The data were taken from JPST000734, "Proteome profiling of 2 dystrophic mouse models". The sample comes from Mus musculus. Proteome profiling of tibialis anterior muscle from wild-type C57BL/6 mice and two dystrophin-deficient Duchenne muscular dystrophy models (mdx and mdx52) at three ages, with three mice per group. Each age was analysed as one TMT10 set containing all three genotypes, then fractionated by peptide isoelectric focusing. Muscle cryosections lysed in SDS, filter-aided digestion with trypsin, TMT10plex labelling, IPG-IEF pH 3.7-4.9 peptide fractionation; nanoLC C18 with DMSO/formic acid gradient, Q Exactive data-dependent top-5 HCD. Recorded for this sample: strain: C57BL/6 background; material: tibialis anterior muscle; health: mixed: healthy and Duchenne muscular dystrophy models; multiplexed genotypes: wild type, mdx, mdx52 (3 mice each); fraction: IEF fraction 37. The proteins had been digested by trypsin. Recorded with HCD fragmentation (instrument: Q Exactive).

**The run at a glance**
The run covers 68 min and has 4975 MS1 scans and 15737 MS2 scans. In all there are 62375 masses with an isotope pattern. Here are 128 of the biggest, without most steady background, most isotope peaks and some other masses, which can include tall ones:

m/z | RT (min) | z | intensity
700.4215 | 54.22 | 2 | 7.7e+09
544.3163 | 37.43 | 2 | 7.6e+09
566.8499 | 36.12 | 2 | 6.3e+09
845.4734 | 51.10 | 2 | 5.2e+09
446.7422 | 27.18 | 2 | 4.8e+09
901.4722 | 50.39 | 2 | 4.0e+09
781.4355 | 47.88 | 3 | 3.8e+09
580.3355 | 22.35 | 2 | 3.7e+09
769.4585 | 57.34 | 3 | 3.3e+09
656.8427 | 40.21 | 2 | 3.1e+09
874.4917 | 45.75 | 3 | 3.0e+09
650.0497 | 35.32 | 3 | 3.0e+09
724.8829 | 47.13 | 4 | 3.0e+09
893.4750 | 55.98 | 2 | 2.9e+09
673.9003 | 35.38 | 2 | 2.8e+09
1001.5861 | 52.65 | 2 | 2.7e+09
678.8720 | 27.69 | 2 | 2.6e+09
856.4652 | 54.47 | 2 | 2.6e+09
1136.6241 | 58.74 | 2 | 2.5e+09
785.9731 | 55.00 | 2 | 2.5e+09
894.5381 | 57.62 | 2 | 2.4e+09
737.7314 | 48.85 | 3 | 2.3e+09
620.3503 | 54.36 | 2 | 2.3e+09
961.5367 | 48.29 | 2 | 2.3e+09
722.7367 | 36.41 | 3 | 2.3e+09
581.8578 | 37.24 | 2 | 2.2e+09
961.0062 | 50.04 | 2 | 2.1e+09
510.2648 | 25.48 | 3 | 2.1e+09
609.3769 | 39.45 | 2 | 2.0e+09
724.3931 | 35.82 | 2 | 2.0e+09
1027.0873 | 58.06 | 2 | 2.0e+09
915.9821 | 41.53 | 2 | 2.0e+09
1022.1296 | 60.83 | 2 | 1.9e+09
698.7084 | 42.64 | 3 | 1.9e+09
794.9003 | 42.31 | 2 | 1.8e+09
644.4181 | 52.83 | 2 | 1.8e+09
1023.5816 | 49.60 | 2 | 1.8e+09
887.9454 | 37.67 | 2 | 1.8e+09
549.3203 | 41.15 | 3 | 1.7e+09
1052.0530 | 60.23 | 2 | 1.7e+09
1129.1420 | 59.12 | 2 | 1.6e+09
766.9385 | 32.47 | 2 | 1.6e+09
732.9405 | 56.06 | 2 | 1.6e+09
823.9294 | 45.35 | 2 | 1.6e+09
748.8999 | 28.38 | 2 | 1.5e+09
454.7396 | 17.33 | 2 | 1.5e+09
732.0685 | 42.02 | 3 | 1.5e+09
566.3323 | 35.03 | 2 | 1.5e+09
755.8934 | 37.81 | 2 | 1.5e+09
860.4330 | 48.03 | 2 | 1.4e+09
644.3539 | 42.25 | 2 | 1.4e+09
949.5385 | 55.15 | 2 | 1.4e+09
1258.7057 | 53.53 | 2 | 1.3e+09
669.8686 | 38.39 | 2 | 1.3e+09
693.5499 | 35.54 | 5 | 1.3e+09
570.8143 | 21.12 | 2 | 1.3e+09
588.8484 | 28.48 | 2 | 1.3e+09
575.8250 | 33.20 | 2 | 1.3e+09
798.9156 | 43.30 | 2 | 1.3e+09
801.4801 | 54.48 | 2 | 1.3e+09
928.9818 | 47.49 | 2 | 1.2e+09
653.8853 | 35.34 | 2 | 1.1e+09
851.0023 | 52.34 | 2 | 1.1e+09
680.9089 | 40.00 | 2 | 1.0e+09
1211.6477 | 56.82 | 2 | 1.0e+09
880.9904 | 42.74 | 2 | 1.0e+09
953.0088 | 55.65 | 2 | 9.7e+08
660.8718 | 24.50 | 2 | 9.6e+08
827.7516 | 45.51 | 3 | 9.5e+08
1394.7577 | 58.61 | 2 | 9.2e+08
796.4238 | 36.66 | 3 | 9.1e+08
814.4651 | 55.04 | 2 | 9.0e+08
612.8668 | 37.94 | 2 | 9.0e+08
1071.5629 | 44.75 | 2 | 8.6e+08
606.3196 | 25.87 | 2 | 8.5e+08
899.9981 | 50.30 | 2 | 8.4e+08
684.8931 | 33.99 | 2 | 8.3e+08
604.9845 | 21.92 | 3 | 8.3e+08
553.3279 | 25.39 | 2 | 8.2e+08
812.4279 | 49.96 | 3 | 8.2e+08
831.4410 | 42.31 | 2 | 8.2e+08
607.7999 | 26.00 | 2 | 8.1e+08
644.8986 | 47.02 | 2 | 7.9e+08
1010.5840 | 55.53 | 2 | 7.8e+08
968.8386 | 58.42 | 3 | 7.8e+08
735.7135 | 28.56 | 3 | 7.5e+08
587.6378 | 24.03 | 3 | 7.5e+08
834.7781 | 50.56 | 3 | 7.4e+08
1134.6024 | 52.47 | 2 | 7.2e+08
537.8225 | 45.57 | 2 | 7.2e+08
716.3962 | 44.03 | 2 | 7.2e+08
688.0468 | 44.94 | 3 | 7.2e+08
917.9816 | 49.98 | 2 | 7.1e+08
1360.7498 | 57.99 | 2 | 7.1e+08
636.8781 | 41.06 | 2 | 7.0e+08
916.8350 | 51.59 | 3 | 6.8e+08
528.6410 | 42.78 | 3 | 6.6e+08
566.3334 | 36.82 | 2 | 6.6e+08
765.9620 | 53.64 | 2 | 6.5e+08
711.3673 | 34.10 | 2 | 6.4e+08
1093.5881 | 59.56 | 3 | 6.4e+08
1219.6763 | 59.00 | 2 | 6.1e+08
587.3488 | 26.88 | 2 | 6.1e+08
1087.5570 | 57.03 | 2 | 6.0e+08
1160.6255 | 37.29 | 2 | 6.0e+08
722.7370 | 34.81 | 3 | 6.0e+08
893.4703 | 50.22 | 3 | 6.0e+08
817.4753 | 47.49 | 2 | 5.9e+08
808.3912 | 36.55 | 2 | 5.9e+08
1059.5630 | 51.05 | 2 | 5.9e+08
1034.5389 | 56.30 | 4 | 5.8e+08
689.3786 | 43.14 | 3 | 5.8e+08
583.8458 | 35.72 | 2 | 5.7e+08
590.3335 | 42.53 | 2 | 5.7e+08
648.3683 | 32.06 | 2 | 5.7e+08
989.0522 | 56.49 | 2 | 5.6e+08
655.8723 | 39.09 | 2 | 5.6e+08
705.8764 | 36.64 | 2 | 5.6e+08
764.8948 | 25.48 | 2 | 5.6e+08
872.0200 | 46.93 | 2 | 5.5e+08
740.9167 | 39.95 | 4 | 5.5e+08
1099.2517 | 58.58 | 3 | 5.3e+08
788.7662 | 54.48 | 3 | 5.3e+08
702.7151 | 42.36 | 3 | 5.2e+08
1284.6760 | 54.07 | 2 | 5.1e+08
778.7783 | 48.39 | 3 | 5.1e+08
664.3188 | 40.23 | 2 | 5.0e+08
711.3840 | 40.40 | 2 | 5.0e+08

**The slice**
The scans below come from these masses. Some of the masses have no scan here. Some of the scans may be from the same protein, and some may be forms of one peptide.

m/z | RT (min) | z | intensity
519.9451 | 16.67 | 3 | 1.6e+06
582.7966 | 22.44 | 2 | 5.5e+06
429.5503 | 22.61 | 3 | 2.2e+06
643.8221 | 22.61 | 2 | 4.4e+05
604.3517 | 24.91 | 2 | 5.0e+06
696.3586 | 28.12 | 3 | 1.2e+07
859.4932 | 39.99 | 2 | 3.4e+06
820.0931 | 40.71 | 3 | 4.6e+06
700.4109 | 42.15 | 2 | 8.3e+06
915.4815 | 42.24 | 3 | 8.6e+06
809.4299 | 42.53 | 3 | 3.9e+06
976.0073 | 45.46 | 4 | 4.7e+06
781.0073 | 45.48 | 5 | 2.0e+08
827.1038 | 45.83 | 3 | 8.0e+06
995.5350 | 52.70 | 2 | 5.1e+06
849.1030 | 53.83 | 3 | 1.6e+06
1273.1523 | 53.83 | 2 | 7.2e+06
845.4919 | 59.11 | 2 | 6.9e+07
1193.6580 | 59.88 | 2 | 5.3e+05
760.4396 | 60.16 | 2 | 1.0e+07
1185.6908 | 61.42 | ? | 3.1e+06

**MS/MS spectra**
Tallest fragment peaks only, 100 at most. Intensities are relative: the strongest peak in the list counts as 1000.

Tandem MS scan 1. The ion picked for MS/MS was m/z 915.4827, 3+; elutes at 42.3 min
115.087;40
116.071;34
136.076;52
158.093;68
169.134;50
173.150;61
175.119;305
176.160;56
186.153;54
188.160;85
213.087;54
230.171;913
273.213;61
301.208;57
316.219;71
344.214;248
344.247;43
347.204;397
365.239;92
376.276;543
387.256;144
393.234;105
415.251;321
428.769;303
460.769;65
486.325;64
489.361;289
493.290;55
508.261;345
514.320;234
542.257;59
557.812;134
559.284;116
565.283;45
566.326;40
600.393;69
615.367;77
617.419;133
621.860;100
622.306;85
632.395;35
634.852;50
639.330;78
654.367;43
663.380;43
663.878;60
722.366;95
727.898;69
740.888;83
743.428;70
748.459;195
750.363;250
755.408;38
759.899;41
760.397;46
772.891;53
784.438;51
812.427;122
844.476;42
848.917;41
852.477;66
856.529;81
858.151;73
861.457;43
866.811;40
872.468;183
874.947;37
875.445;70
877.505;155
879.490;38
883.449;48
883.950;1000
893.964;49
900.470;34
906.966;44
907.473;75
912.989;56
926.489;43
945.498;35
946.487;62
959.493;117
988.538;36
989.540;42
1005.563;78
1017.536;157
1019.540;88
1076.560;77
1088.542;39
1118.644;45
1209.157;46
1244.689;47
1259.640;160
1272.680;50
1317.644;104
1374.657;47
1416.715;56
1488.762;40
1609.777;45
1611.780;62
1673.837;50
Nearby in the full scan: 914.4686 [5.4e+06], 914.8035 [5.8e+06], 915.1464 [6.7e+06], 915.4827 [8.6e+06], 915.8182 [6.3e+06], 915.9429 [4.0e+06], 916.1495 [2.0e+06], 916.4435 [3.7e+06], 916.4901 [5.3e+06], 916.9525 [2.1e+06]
Shortlist:
1. [TMT6plex]-NAVTQEFGPVPDTARYYK[Succinyl]K[TMT6plex] as its M+2 isotope, 90%
Fragment annotation: 136.076 is imm(Y); 230.171 is cleaved tag; 316.219 is a1; 344.214 is b1; 376.276 is y1; 387.256 is a2; 415.251 is b2; 486.325 is a3; 514.320 is b3; 615.367 is b4; 743.428 is b5; 844.476 is a6; 872.468 is b6; 1019.540 is b7; 1076.560 is b8; 1244.689 is a10; 1272.680 is b10

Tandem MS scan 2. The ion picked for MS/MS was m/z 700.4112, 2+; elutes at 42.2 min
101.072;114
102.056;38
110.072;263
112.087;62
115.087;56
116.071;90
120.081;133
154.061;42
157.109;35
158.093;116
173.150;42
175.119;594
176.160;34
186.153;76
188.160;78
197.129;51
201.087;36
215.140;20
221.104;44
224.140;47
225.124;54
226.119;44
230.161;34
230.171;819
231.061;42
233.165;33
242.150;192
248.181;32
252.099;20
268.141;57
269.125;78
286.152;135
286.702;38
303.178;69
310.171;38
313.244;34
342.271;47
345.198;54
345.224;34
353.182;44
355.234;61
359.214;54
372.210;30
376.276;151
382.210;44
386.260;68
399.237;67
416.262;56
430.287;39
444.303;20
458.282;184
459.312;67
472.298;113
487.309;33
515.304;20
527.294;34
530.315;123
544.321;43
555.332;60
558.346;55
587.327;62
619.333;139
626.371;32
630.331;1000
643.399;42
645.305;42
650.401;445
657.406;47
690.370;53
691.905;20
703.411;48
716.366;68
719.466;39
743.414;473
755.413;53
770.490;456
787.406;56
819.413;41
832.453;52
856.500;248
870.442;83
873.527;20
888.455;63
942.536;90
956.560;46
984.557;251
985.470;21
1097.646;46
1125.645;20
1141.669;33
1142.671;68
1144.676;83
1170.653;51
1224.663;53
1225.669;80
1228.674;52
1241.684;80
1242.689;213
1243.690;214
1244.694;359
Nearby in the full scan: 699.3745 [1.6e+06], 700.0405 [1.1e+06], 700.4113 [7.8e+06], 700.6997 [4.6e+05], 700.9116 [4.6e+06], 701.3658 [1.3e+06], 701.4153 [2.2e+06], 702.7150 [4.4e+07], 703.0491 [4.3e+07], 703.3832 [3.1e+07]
Shortlist:
1. [TMT6plex]-K[Succinyl]GDIIQLQR, 90%
Fragment annotation: 101.072 is imm(Q); 112.087 is imm(R-NH3); 157.109 is y1-H2O; 158.093 is y1-NH3; 175.119 is y1; 230.171 is cleaved tag; 286.152 is y2-NH3; 303.178 is y2; 355.234 is internal IIQ; 372.210 is b4 2+; 399.237 is y3-NH3; 416.262 is y3; 430.287 is a1; 458.282 is b1; 487.309 is a2; 515.304 is b2; 527.294 is y4-NH3; 544.321 is y4; 630.331 is b3; 657.406 is y5; 743.414 is b4; 770.490 is y6; 856.500 is b5; 942.536 is y8; 956.560 is a6; 984.557 is b6; 1097.646 is b7

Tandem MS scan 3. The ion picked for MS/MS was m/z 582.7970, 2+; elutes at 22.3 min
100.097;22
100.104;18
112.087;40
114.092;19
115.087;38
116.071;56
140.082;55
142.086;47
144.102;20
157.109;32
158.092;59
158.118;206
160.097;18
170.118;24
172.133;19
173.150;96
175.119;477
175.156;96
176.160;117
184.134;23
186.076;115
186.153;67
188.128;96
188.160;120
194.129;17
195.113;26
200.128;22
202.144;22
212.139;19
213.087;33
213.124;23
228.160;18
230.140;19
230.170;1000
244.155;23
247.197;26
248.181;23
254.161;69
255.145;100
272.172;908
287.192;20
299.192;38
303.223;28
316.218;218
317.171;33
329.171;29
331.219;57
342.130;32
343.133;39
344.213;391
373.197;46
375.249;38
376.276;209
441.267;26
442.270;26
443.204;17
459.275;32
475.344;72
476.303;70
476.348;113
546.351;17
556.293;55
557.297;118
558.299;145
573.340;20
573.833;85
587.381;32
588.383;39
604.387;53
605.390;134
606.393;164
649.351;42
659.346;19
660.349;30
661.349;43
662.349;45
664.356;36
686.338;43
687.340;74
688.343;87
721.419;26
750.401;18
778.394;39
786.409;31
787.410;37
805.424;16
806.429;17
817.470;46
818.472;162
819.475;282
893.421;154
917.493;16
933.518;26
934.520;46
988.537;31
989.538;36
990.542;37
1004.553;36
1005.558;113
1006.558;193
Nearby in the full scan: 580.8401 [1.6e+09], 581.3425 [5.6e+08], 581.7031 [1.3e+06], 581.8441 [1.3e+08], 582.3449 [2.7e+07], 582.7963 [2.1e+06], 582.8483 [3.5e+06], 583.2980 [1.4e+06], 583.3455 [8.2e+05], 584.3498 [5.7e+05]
Shortlist:
1. [TMT6plex]-TQW[Trp->Kynurenin]EDPR, 90%
Fragment annotation: 112.087 is imm(R-NH3); 157.109 is y1-H2O; 158.092 is y1-NH3; 175.119 is y1; 230.170 is cleaved tag; 254.161 is y2-H2O; 255.145 is y2-NH3; 272.172 is y2; 303.223 is a1; 331.219 is b1; 342.130 is internal EDP; 441.267 is b2-H2O; 459.275 is b2; 649.351 is b3; 750.401 is a4; 778.394 is b4; 893.421 is b5

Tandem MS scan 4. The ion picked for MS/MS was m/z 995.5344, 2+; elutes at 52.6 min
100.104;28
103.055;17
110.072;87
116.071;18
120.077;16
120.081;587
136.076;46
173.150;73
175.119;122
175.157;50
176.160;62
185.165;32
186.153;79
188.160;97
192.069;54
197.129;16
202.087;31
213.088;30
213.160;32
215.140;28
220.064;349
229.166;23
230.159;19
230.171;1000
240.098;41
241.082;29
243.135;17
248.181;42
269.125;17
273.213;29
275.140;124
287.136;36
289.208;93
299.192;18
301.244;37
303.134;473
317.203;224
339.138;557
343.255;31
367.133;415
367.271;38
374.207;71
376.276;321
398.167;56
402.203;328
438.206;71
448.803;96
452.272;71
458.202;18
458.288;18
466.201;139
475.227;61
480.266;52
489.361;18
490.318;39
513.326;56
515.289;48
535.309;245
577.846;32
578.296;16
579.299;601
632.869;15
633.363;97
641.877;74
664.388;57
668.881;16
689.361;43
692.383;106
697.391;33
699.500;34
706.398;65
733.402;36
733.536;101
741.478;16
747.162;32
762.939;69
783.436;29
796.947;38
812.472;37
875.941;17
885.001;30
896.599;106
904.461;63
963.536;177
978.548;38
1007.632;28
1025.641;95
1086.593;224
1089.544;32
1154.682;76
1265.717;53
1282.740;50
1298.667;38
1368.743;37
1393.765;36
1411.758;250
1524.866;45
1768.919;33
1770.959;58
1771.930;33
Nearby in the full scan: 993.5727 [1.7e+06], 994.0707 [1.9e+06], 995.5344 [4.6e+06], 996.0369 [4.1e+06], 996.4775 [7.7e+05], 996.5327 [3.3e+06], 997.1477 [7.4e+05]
Shortlist:
1. [TMT6plex]-GYELPDGQVITIGNER, 90%
Fragment annotation: 136.076 is imm(Y); 175.119 is y1; 230.171 is cleaved tag; 287.136 is y2-NH3; 458.202 is y4-NH3; 475.227 is y4; 515.289 is y9 2+; 579.299 is b3; 664.388 is a4; 689.361 is y6; 692.383 is b4; 904.461 is b6; 1086.593 is y10; 1089.544 is b8; 1298.667 is y12; 1411.758 is y13

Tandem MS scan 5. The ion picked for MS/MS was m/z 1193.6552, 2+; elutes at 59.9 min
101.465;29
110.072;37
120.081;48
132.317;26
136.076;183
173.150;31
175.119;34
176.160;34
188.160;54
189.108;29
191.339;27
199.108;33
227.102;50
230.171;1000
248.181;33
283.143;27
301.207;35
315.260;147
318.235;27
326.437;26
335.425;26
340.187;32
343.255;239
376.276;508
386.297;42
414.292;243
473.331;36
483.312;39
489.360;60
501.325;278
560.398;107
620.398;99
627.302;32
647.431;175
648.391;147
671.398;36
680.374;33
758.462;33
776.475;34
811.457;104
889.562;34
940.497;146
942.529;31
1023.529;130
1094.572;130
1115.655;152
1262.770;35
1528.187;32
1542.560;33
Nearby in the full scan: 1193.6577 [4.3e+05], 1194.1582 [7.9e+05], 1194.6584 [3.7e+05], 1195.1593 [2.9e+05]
Shortlist:
1. [TMT6plex]-LASFYEM[Oxidation]AIPELESAIK[TMT6plex], 99%
Fragment annotation: 120.081 is imm(F); 136.076 is imm(Y); 199.108 is internal PE-CO; 227.102 is internal PE; 230.171 is cleaved tag; 315.260 is a1; 340.187 is internal IPE; 343.255 is b1; 376.276 is y1; 386.297 is a2; 414.292 is b2; 473.331 is a3; 483.312 is b3-H2O; 489.360 is y2; 501.325 is b3; 560.398 is y3; 620.398 is a4; 627.302 is internal PELESA; 647.431 is y4; 648.391 is b4; 758.462 is y5-H2O; 776.475 is y5; 811.457 is b5; 889.562 is y6; 940.497 is b6; 1094.572 is b8-CH4SO; 1115.655 is y8

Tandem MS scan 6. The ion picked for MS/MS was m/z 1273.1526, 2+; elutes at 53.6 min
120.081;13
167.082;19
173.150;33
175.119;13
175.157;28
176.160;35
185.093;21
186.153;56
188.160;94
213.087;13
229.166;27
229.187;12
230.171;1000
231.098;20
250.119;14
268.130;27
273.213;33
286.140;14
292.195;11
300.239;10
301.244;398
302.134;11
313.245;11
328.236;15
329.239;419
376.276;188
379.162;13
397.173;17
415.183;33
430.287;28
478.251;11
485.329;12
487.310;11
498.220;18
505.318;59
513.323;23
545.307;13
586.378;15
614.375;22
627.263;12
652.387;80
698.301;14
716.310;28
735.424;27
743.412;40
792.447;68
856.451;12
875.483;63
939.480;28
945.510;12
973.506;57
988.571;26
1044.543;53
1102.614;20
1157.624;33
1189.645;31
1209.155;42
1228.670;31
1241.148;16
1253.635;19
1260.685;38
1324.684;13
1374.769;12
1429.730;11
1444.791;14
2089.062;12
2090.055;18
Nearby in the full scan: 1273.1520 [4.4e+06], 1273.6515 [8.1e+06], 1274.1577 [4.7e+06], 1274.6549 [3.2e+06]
Shortlist:
1. [TMT6plex]-VPSTETEALASNLM[Oxidation]GM[Oxidation]FEK[TMT6plex], 99%
Fragment annotation: 120.081 is imm(F); 167.082 is internal PS-H2O; 185.093 is internal PS; 213.087 is internal TE-H2O; 230.171 is cleaved tag; 231.098 is internal TE; 268.130 is internal PST-H2O; 286.140 is internal PST; 301.244 is a1; 302.134 is internal TEA; 329.239 is b1; 376.276 is y1; 415.183 is internal PSTE; 485.329 is a3; 487.310 is y2-H2O; 505.318 is y2; 513.323 is b3; 586.378 is a4; 614.375 is b4; 652.387 is y3; 735.424 is y4-CH4SO; 743.412 is b5; 792.447 is y5-CH4SO; 856.451 is y5; 939.480 is y6-CH4SO; 945.510 is a7; 973.506 is b7; 1044.543 is b8; 1157.624 is b9; 1228.670 is b10; 1241.148 is precursor-CH4SO 2+; 1253.635 is y9-CH4SO; 1324.684 is y10-CH4SO; 1429.730 is b12

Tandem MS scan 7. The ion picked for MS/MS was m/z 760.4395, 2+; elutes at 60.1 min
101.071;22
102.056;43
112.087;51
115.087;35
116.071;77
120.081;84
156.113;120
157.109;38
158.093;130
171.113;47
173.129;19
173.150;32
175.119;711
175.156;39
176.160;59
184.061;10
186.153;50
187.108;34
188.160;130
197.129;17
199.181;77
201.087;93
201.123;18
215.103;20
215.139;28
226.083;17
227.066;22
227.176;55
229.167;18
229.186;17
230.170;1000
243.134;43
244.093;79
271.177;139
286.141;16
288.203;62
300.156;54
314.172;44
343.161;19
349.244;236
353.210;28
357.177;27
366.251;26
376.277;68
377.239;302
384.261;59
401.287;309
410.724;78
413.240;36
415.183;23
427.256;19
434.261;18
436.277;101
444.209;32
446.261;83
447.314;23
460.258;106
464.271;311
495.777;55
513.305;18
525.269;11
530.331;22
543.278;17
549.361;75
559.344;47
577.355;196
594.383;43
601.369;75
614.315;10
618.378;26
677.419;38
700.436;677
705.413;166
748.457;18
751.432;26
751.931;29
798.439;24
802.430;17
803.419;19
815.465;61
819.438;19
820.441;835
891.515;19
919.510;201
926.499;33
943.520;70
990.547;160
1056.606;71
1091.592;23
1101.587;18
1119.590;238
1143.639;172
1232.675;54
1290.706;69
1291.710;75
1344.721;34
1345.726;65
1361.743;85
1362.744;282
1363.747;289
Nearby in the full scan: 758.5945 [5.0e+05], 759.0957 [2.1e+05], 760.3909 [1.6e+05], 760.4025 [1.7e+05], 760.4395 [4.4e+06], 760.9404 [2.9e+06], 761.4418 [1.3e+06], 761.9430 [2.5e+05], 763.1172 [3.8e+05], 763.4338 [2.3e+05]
Shortlist:
1. [TMT6plex]-FSLQDVAELLR, 99%
Fragment annotation: 101.071 is imm(Q); 102.056 is imm(E); 112.087 is imm(R-NH3); 120.081 is imm(F); 157.109 is y1-H2O; 158.093 is y1-NH3; 171.113 is internal VA; 173.129 is internal SL-CO; 175.119 is y1; 187.108 is internal DV-CO; 199.181 is internal LL-CO; 201.087 is internal AE; 201.123 is internal SL; 215.103 is internal DV; 215.139 is internal EL-CO; 227.176 is internal LL; 230.170 is cleaved tag; 243.134 is internal EL; 244.093 is internal QD; 271.177 is y2-NH3; 286.141 is internal DVA; 288.203 is y2; 300.156 is internal VAE; 314.172 is internal AEL; 343.161 is internal QDV; 349.244 is a1; 357.177 is internal LQD; 377.239 is b1; 384.261 is y3-NH3; 401.287 is y3; 413.240 is internal VAEL; 415.183 is internal DVAE; 427.256 is internal AELL; 436.277 is a2; 444.209 is internal SLQD; 446.261 is b2-H2O; 464.271 is b2; 513.305 is y4-NH3; 530.331 is y4; 549.361 is a3; 559.344 is b3-H2O; 577.355 is b3; 601.369 is y5; 677.419 is a4; 700.436 is y6; 705.413 is b4; 751.432 is precursor-H2O 2+; 751.931 is precursor-NH3 2+; 798.439 is y7-NH3; 802.430 is b5-H2O; 803.419 is b5-NH3; 815.465 is y7; 820.441 is b5; 891.515 is a6; 919.510 is b6; 926.499 is y8-NH3; 943.520 is y8; 990.547 is b7; 1056.606 is y9; 1091.592 is a8; 1101.587 is b8-H2O; 1119.590 is b8; 1143.639 is y10; 1232.675 is b9

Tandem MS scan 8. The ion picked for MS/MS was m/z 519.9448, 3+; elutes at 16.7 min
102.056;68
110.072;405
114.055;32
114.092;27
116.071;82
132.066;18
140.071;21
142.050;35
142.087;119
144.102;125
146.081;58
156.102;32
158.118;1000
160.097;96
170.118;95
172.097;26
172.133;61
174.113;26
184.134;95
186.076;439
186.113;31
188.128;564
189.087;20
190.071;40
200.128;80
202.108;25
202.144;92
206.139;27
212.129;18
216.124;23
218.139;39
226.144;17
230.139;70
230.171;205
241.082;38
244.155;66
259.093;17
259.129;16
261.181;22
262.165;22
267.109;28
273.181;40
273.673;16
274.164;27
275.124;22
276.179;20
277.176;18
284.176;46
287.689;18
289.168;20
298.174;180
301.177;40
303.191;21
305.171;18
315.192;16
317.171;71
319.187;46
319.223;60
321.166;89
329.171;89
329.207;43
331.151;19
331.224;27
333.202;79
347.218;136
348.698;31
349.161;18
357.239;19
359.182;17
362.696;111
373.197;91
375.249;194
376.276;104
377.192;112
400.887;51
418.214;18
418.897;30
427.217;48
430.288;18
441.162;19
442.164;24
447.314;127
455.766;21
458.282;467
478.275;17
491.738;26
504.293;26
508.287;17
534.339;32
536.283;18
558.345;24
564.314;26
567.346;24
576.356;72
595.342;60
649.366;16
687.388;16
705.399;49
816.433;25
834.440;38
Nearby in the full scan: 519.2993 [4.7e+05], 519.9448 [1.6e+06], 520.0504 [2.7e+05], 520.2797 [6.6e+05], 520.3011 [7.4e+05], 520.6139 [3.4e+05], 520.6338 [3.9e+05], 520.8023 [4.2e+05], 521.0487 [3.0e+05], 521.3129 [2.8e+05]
Shortlist:
1. [TMT6plex]-K[Succinyl]HEEEEAK[TMT6plex], 90%
Fragment annotation: 102.056 is imm(E); 110.072 is imm(H); 230.171 is cleaved tag; 289.168 is b2-H2O 2+; 298.174 is b2 2+; 362.696 is b3 2+; 376.276 is y1; 418.214 is b4-H2O 2+; 427.217 is b4 2+; 430.288 is a1; 447.314 is y2; 458.282 is b1; 491.738 is b5 2+; 558.345 is y3-H2O; 567.346 is a2; 576.356 is y3; 595.342 is b2; 687.388 is y4-H2O; 705.399 is y4; 816.433 is y5-H2O; 834.440 is y5

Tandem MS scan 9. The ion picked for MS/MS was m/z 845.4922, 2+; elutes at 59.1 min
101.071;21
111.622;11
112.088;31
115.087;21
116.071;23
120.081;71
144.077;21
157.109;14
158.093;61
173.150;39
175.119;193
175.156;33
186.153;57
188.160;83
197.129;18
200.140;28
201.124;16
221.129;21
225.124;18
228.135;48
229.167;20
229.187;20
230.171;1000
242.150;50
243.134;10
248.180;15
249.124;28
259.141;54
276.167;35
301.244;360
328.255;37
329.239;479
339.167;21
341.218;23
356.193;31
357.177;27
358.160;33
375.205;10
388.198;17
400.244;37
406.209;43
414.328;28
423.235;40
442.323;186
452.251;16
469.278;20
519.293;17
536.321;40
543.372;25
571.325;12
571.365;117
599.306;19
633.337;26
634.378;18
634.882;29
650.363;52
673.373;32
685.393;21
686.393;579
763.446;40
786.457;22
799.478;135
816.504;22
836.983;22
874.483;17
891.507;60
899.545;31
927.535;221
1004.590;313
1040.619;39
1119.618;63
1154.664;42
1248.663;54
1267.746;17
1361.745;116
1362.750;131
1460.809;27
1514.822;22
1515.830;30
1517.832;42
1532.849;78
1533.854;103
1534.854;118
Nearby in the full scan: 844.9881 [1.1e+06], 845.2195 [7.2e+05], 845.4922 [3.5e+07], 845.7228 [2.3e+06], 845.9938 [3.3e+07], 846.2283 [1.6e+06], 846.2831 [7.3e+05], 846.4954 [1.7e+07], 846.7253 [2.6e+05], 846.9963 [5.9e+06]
Shortlist:
1. [TMT6plex]-VLEDIQLNLFTR, 99%
Fragment annotation: 101.071 is imm(Q); 112.088 is imm(R-NH3); 120.081 is imm(F); 157.109 is y1-H2O; 158.093 is y1-NH3; 175.119 is y1; 200.140 is internal LN-CO; 221.129 is internal FT-CO; 225.124 is internal LE-H2O; 228.135 is internal LN; 230.171 is cleaved tag; 242.150 is internal IQ; 243.134 is internal LE; 249.124 is internal FT; 259.141 is y2-NH3; 276.167 is y2; 301.244 is a1; 329.239 is b1; 341.218 is internal LNL; 356.193 is internal QLN; 357.177 is internal DIQ; 358.160 is internal LED; 375.205 is internal NLF; 406.209 is y3-NH3; 414.328 is a2; 423.235 is y3; 442.323 is b2; 469.278 is internal IQLN; 519.293 is y4-NH3; 536.321 is y4; 543.372 is a3; 571.365 is b3; 633.337 is y5-NH3; 650.363 is y5; 686.393 is b4; 763.446 is y6; 799.478 is b5; 836.983 is precursor-NH3 2+; 874.483 is y7-NH3; 891.507 is y7; 899.545 is a6; 927.535 is b6; 1004.590 is y8; 1040.619 is b7; 1119.618 is y9; 1154.664 is b8; 1248.663 is y10; 1267.746 is b9; 1361.745 is y11; 1362.750 is y11 isotope

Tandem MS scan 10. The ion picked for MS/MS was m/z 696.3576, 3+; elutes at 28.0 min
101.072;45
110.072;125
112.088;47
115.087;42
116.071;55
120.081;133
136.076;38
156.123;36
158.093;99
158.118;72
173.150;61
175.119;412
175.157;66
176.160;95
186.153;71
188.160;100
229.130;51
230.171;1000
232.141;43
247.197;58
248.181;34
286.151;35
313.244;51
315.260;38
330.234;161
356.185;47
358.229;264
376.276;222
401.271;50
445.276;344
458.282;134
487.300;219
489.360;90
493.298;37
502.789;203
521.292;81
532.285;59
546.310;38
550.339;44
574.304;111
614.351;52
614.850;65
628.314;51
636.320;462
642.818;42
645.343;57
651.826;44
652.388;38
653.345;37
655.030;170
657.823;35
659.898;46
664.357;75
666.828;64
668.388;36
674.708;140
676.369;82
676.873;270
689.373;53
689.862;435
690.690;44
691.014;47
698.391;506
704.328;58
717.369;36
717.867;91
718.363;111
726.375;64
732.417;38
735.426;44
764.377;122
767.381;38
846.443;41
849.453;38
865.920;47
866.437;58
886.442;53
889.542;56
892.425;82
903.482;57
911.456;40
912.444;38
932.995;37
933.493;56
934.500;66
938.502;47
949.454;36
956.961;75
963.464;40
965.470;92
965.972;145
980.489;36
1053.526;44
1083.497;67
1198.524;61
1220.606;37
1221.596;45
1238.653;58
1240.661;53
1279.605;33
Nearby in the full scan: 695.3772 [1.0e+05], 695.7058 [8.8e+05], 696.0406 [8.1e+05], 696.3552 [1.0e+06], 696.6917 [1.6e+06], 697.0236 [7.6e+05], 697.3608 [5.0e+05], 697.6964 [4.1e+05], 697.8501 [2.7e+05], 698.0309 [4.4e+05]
Shortlist:
1. [TMT6plex]-QYDQFGDDK[TMT6plex]SQAAR, 99%
Fragment annotation: 101.072 is imm(Q); 112.088 is imm(R-NH3); 120.081 is imm(F); 136.076 is imm(Y); 158.093 is y1-NH3; 175.119 is y1; 229.130 is y2-NH3; 230.171 is cleaved tag; 330.234 is a1; 358.229 is b1; 445.276 is y6 2+; 493.298 is a2; 502.789 is y7 2+; 521.292 is b2; 532.285 is y5; 636.320 is b3; 645.343 is internal GDDK[TMT6plex]; 653.345 is y10-H2O 2+; 717.369 is y11-H2O 2+; 717.867 is y11-NH3 2+; 718.363 is y11-NH3 2+ isotope; 726.375 is y11 2+; 764.377 is b4; 889.542 is y6; 911.456 is b5; 1083.497 is b7; 1198.524 is b8

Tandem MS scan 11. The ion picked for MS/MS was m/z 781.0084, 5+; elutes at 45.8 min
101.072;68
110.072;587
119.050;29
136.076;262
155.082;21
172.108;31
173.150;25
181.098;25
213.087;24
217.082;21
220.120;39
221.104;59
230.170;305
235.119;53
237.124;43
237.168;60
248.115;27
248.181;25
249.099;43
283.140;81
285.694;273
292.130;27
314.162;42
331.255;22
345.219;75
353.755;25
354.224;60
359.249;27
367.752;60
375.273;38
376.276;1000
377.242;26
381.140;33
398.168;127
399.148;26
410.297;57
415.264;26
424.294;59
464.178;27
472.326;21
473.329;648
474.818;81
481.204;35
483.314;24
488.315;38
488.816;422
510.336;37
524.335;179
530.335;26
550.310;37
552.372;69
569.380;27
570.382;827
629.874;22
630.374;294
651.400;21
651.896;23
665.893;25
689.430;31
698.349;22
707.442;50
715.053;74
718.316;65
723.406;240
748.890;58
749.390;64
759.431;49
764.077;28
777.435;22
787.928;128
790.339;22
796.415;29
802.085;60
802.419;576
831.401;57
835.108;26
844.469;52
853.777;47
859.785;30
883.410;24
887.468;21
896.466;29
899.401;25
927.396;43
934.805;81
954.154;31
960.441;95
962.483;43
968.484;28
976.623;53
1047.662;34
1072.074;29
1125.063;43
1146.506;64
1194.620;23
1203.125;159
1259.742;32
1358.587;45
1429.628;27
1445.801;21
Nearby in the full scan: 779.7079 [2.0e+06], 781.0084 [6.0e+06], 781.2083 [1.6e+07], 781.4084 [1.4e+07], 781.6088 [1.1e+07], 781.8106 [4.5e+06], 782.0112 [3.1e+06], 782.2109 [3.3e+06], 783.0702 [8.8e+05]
Shortlist:
1. [TMT6plex]-FK[TMT6plex]LEAPDADELPRSDFDPGQDTYQHPPK[TMT6plex], 99%
Fragment annotation: 101.072 is imm(Q); 110.072 is imm(H); 136.076 is imm(Y); 155.082 is internal PG; 213.087 is internal PD; 217.082 is internal DT; 230.170 is cleaved tag; 235.119 is internal HP; 237.168 is y2 2+; 283.140 is internal PGQ; 285.694 is y3 2+; 292.130 is internal YQ; 354.224 is y4 2+; 359.249 is y1-NH3; 367.752 is b2 2+; 376.276 is y1; 377.242 is b1; 398.168 is internal DPGQ; 424.294 is b3 2+; 473.329 is y2; 488.816 is b4 2+; 524.335 is b5 2+; 550.310 is y7 2+; 552.372 is y3-H2O; 570.382 is y3; 630.374 is b7 2+; 665.893 is b8 2+; 689.430 is y4-H2O; 707.442 is y4; 715.053 is b15 3+; 718.316 is internal PRSDFD; 723.406 is b9 2+; 748.890 is y11 2+; 749.390 is y11 2+ isotope; 764.077 is b16 3+; 787.928 is b10 2+; 802.419 is b17 3+; 844.469 is b11 2+; 853.777 is b19 3+; 896.466 is b20 3+; 934.805 is b21 3+; 968.484 is b22 3+; 976.623 is b4; 1047.662 is b5; 1072.074 is b15 2+; 1194.620 is b17-NH3 2+; 1203.125 is b17 2+; 1259.742 is b7; 1445.801 is b9

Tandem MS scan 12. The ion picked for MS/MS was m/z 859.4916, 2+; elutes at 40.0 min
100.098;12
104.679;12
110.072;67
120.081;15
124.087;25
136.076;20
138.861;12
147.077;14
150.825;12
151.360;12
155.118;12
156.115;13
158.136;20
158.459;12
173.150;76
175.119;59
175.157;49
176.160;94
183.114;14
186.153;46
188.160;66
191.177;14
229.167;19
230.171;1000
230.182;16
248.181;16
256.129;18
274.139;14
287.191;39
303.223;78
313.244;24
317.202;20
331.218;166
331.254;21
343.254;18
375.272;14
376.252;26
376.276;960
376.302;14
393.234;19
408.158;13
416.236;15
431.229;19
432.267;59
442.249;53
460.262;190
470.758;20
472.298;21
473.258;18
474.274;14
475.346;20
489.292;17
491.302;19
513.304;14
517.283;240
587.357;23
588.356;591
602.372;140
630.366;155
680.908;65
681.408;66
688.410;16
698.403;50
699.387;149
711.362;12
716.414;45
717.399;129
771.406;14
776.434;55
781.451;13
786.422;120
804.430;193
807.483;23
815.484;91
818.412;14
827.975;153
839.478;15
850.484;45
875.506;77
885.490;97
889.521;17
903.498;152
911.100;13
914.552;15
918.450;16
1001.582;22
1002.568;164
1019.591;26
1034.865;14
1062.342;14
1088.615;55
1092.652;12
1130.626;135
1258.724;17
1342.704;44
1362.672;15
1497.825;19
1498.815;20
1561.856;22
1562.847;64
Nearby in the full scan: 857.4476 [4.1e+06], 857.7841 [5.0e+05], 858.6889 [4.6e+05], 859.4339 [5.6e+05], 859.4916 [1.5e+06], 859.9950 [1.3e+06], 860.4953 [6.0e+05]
Shortlist:
1. [TMT6plex]-TEGISSVVQPDK[TMT6plex], 99%
Fragment annotation: 230.171 is cleaved tag; 256.129 is internal SSV-H2O; 274.139 is internal SSV; 303.223 is a1; 331.218 is b1; 376.276 is y1; 432.267 is a2; 442.249 is b2-H2O; 460.262 is b2; 474.274 is y2-NH3; 489.292 is a3; 491.302 is y2; 517.283 is b3; 588.356 is y3; 602.372 is a4; 630.366 is b4; 698.403 is y4-H2O; 699.387 is b5-H2O; 716.414 is y4; 717.399 is b5; 776.434 is a6; 786.422 is b6-H2O; 804.430 is b6; 815.484 is y5; 850.484 is precursor-H2O 2+; 875.506 is a7; 885.490 is b7-H2O; 903.498 is b7; 914.552 is y6; 1001.582 is y7; 1002.568 is b8; 1088.615 is y8; 1130.626 is b9; 1258.724 is y10; 1342.704 is b11

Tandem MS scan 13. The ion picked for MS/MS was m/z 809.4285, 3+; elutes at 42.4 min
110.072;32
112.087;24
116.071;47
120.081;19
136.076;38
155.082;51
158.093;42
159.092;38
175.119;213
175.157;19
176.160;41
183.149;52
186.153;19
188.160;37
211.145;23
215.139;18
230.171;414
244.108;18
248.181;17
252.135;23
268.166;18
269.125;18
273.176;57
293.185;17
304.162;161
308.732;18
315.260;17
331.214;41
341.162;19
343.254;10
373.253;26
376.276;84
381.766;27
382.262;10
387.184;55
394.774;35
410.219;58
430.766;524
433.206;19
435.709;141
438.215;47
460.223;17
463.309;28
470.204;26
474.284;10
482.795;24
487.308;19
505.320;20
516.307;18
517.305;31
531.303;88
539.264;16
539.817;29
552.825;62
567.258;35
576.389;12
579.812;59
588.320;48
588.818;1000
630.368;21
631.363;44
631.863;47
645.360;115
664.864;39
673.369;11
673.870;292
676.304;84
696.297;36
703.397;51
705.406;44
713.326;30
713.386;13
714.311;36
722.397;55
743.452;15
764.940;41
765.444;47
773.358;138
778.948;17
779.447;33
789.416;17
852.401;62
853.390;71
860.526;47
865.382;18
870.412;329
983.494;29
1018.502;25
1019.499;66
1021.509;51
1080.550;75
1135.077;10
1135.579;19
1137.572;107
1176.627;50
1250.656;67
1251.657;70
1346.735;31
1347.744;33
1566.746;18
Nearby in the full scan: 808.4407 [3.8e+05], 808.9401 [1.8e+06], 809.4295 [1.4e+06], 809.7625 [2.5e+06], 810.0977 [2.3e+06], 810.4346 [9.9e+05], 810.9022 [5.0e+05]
Shortlist:
1. [TMT6plex]-GK[TMT6plex]TDSNDLGPLPPGWEER, 99%
Fragment annotation: 112.087 is imm(R-NH3); 155.082 is internal GP; 158.093 is y1-NH3; 159.092 is imm(W); 175.119 is y1; 183.149 is internal PL-CO; 211.145 is internal PL; 230.171 is cleaved tag; 244.108 is internal GW; 252.135 is internal PPG; 268.166 is internal LGP; 304.162 is y2; 341.162 is internal PGW; 373.253 is b3 2+; 387.184 is y6 2+; 430.766 is b4 2+; 433.206 is y3; 435.709 is y7 2+; 438.215 is internal PPGW; 470.204 is internal PGWE; 474.284 is b5 2+; 531.303 is b6 2+; 567.258 is internal PPGWE; 579.812 is b7-H2O 2+; 588.818 is b7 2+; 645.360 is b8 2+; 664.864 is b9-H2O 2+; 673.870 is b9 2+; 676.304 is y5; 696.297 is internal PPGWEE; 713.386 is b10-H2O 2+; 722.397 is b10 2+; 773.358 is y6; 852.401 is y7-H2O; 853.390 is y7-NH3; 860.526 is b4; 870.412 is y7; 983.494 is y8; 1080.550 is y9; 1137.572 is y10; 1176.627 is b7; 1250.656 is y11; 1251.657 is y11 isotope; 1346.735 is b9; 1347.744 is b9 isotope; 1566.746 is y14

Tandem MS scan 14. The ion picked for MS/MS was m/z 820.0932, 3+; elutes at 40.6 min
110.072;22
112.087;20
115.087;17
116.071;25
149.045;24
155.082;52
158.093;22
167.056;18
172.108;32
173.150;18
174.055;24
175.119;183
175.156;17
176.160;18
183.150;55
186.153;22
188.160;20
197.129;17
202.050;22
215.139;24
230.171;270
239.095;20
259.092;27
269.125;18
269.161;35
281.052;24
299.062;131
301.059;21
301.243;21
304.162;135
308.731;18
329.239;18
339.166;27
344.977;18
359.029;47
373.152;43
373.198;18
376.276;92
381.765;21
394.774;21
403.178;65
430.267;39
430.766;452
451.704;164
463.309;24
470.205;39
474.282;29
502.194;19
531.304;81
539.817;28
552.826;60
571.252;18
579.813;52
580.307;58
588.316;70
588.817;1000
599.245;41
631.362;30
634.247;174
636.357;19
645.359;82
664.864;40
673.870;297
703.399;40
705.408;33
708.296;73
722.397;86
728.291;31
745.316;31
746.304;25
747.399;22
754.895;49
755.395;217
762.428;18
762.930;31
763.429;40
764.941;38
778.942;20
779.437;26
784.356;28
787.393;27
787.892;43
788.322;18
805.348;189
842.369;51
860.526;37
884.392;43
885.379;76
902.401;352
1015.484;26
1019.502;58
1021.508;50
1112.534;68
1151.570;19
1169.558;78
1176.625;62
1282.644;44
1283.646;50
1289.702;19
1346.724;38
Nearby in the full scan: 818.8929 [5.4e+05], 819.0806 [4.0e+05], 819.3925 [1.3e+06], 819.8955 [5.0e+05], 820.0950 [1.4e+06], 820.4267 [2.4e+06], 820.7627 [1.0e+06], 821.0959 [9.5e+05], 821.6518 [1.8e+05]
Relative to scan 13, the neutral mass is about 31.99 Da heavier. The peaks in common include that scan's b7, b7 2+, b8 2+, b9, b9 2+, b10 2+, y1 and y2. Moved by the same mass, divided by the ion's charge: scan 13's y5 to 708.296, y6 to 805.348, y6 2+ to 403.178, y7 to 902.401, y7 2+ to 451.704.
Shortlist:
1. [TMT6plex]-GK[TMT6plex]TDSNDLGPLPPGW[Dioxidation]EER, 85%
Fragment annotation: 112.087 is imm(R-NH3); 155.082 is internal GP; 158.093 is y1-NH3; 175.119 is y1; 230.171 is cleaved tag; 259.092 is internal EE; 304.162 is y2; 373.152 is internal PGW[Dioxidation]; 403.178 is y6 2+; 430.766 is b4 2+; 451.704 is y7 2+; 470.205 is internal PPGW[Dioxidation]; 474.282 is b5 2+; 502.194 is internal PGW[Dioxidation]E; 531.304 is b6 2+; 579.813 is b7-H2O 2+; 580.307 is b7-NH3 2+; 588.817 is b7 2+; 599.245 is internal PPGW[Dioxidation]E; 634.247 is y4-NH3; 636.357 is b8-H2O 2+; 645.359 is b8 2+; 664.864 is b9-H2O 2+; 673.870 is b9 2+; 708.296 is y5; 722.397 is b10 2+; 728.291 is internal PPGW[Dioxidation]EE; 778.942 is b11 2+; 779.437 is b11 2+ isotope; 788.322 is y6-NH3; 805.348 is y6; 860.526 is b4; 884.392 is y7-H2O; 885.379 is y7-NH3; 902.401 is y7; 1015.484 is y8; 1112.534 is y9; 1169.558 is y10; 1176.625 is b7; 1282.644 is y11; 1283.646 is y11 isotope; 1289.702 is b8; 1346.724 is b9

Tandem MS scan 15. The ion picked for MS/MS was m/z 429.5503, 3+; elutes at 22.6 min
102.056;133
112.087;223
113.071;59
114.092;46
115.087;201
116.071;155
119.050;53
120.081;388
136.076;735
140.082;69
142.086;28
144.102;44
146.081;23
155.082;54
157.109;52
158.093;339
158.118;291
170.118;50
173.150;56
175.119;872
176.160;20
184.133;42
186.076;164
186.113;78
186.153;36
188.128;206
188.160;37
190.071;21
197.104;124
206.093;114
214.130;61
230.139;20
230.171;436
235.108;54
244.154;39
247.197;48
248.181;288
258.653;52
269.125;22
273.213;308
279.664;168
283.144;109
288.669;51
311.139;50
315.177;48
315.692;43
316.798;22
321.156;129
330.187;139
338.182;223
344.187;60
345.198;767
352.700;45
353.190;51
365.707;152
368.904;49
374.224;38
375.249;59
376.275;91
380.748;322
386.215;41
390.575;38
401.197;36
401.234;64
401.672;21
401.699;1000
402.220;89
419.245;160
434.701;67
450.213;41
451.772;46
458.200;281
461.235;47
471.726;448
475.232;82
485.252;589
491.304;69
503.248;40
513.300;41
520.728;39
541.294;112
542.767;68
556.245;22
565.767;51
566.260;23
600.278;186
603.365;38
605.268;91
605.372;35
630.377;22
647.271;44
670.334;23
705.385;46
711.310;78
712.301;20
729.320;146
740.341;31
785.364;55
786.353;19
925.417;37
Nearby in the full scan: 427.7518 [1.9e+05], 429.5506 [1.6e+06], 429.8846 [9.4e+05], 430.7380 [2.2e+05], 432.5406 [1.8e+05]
Shortlist:
1. [TMT6plex]-N[Deamidated]GREDFYR, 99%
Fragment annotation: 102.056 is imm(E); 112.087 is imm(R-NH3); 120.081 is imm(F); 136.076 is imm(Y); 157.109 is y1-H2O; 158.093 is y1-NH3; 175.119 is y1; 214.130 is internal GR; 230.171 is cleaved tag; 279.664 is b3 2+; 283.144 is internal FY-CO; 311.139 is internal FY; 321.156 is y2-NH3; 338.182 is y2; 344.187 is b4 2+; 345.198 is b1; 374.224 is a2; 401.699 is b5 2+; 402.220 is b2; 434.701 is y6-NH3 2+; 458.200 is internal GRED; 471.726 is y7 2+; 475.232 is b6 2+; 485.252 is y3; 541.294 is b3-NH3; 600.278 is y4; 670.334 is b4-NH3; 711.310 is y5-H2O; 712.301 is y5-NH3; 729.320 is y5; 785.364 is b5-NH3; 925.417 is y7-NH3

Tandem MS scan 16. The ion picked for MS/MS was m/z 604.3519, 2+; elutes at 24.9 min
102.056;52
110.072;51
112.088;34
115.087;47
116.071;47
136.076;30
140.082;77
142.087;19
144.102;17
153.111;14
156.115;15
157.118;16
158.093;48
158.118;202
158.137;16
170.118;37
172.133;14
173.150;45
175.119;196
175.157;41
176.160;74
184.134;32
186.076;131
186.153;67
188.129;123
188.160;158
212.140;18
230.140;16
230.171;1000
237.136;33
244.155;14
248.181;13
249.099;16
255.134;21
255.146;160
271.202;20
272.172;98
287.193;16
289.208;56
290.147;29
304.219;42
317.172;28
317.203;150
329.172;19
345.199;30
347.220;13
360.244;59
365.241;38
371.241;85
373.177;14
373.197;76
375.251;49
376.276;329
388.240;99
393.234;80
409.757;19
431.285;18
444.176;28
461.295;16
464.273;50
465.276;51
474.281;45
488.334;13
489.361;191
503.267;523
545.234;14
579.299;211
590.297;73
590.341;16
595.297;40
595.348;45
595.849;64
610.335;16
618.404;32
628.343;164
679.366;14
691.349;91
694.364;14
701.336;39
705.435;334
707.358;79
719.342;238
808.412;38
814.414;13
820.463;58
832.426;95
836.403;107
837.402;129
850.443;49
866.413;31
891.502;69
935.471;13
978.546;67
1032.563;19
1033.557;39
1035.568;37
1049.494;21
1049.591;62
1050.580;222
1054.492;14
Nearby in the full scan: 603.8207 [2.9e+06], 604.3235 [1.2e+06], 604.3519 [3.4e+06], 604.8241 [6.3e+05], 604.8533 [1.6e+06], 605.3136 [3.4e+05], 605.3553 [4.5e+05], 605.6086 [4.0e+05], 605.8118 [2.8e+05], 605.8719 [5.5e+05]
Shortlist:
1. [TMT6plex]-SADSELK[TMT6plex], 99%
Fragment annotation: 102.056 is imm(E); 230.171 is cleaved tag; 289.208 is a1; 317.203 is b1; 360.244 is a2; 376.276 is y1; 388.240 is b2; 489.361 is y2; 503.267 is b3; 590.297 is b4; 595.348 is precursor-H2O 2+; 595.849 is precursor-H2O 2+ isotope; 618.404 is y3; 691.349 is a5; 701.336 is b5-H2O; 705.435 is y4; 719.342 is b5; 814.414 is b6-H2O; 820.463 is y5; 832.426 is b6; 891.502 is y6

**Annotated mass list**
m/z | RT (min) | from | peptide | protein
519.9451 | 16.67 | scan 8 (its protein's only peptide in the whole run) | [TMT6plex]-K[Succinyl]HEEEEAK[TMT6plex] | Psma4 (rests on one peptide)
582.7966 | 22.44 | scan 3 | [TMT6plex]-TQW[Trp->Kynurenin]EDPR | Nedd4 (or a close relative)
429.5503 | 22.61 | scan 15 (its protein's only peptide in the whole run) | [TMT6plex]-N[Deamidated]GREDFYR | Tnc (rests on one peptide)
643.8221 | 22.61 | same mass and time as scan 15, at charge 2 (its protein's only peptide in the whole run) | [TMT6plex]-N[Deamidated]GREDFYR | Tnc (rests on one peptide)
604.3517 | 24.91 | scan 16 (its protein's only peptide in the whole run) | [TMT6plex]-SADSELK[TMT6plex] | Ranbp2 (or a close relative) (rests on one peptide)
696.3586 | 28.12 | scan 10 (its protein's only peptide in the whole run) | [TMT6plex]-QYDQFGDDK[TMT6plex]SQAAR | Dnajb12 (rests on one peptide)
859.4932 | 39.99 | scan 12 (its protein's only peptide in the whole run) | [TMT6plex]-TEGISSVVQPDK[TMT6plex] | Tmod4 (rests on one peptide)
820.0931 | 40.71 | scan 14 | [TMT6plex]-GK[TMT6plex]TDSNDLGPLPPGW[Dioxidation]EER | Nedd4
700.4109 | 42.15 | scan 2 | [TMT6plex]-K[Succinyl]GDIIQLQR | Eprs1
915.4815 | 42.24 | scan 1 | [TMT6plex]-NAVTQEFGPVPDTARYYK[Succinyl]K[TMT6plex] as its M+2 isotope | Aco2
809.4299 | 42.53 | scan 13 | [TMT6plex]-GK[TMT6plex]TDSNDLGPLPPGWEER | Nedd4
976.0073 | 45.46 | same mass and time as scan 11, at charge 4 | [TMT6plex]-FK[TMT6plex]LEAPDADELPRSDFDPGQDTYQHPPK[TMT6plex] | Aco2
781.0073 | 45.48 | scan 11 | [TMT6plex]-FK[TMT6plex]LEAPDADELPRSDFDPGQDTYQHPPK[TMT6plex] | Aco2
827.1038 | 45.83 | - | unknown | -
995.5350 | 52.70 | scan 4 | [TMT6plex]-GYELPDGQVITIGNER | a variant or close relative of Actg1
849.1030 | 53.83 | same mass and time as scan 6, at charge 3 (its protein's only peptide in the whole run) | [TMT6plex]-VPSTETEALASNLM[Oxidation]GM[Oxidation]FEK[TMT6plex] | Gdi1 (rests on one peptide)
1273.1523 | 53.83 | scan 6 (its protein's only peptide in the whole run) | [TMT6plex]-VPSTETEALASNLM[Oxidation]GM[Oxidation]FEK[TMT6plex] | Gdi1 (rests on one peptide)
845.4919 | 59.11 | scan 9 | [TMT6plex]-VLEDIQLNLFTR | Eprs1
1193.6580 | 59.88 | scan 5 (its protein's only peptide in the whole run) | [TMT6plex]-LASFYEM[Oxidation]AIPELESAIK[TMT6plex] | Ascc2 (rests on one peptide)
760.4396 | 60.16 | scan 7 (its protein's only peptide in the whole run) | [TMT6plex]-FSLQDVAELLR | Sirt3 (rests on one peptide)
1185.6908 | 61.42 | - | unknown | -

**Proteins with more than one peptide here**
- Scans 1 and 11: 2 peptides of Aconitate hydratase, mitochondrial (Aco2, Q99KI0). These scans cover residues 522-549 and 634-652 of its 780 residues.
- Scans 2 and 9: 2 peptides of Bifunctional glutamate/proline--tRNA ligase (Eprs1, Q8CGC7). These scans cover residues 666-674 and 1404-1415 of its 1512 residues.
- Scans 3, 13 and 14: 2 peptides of E3 ubiquitin-protein ligase NEDD4 (Nedd4, P46935). These scans cover residues 452-469 and 486-492 of its 887 residues. 1 of the peptides could also come from a close relative.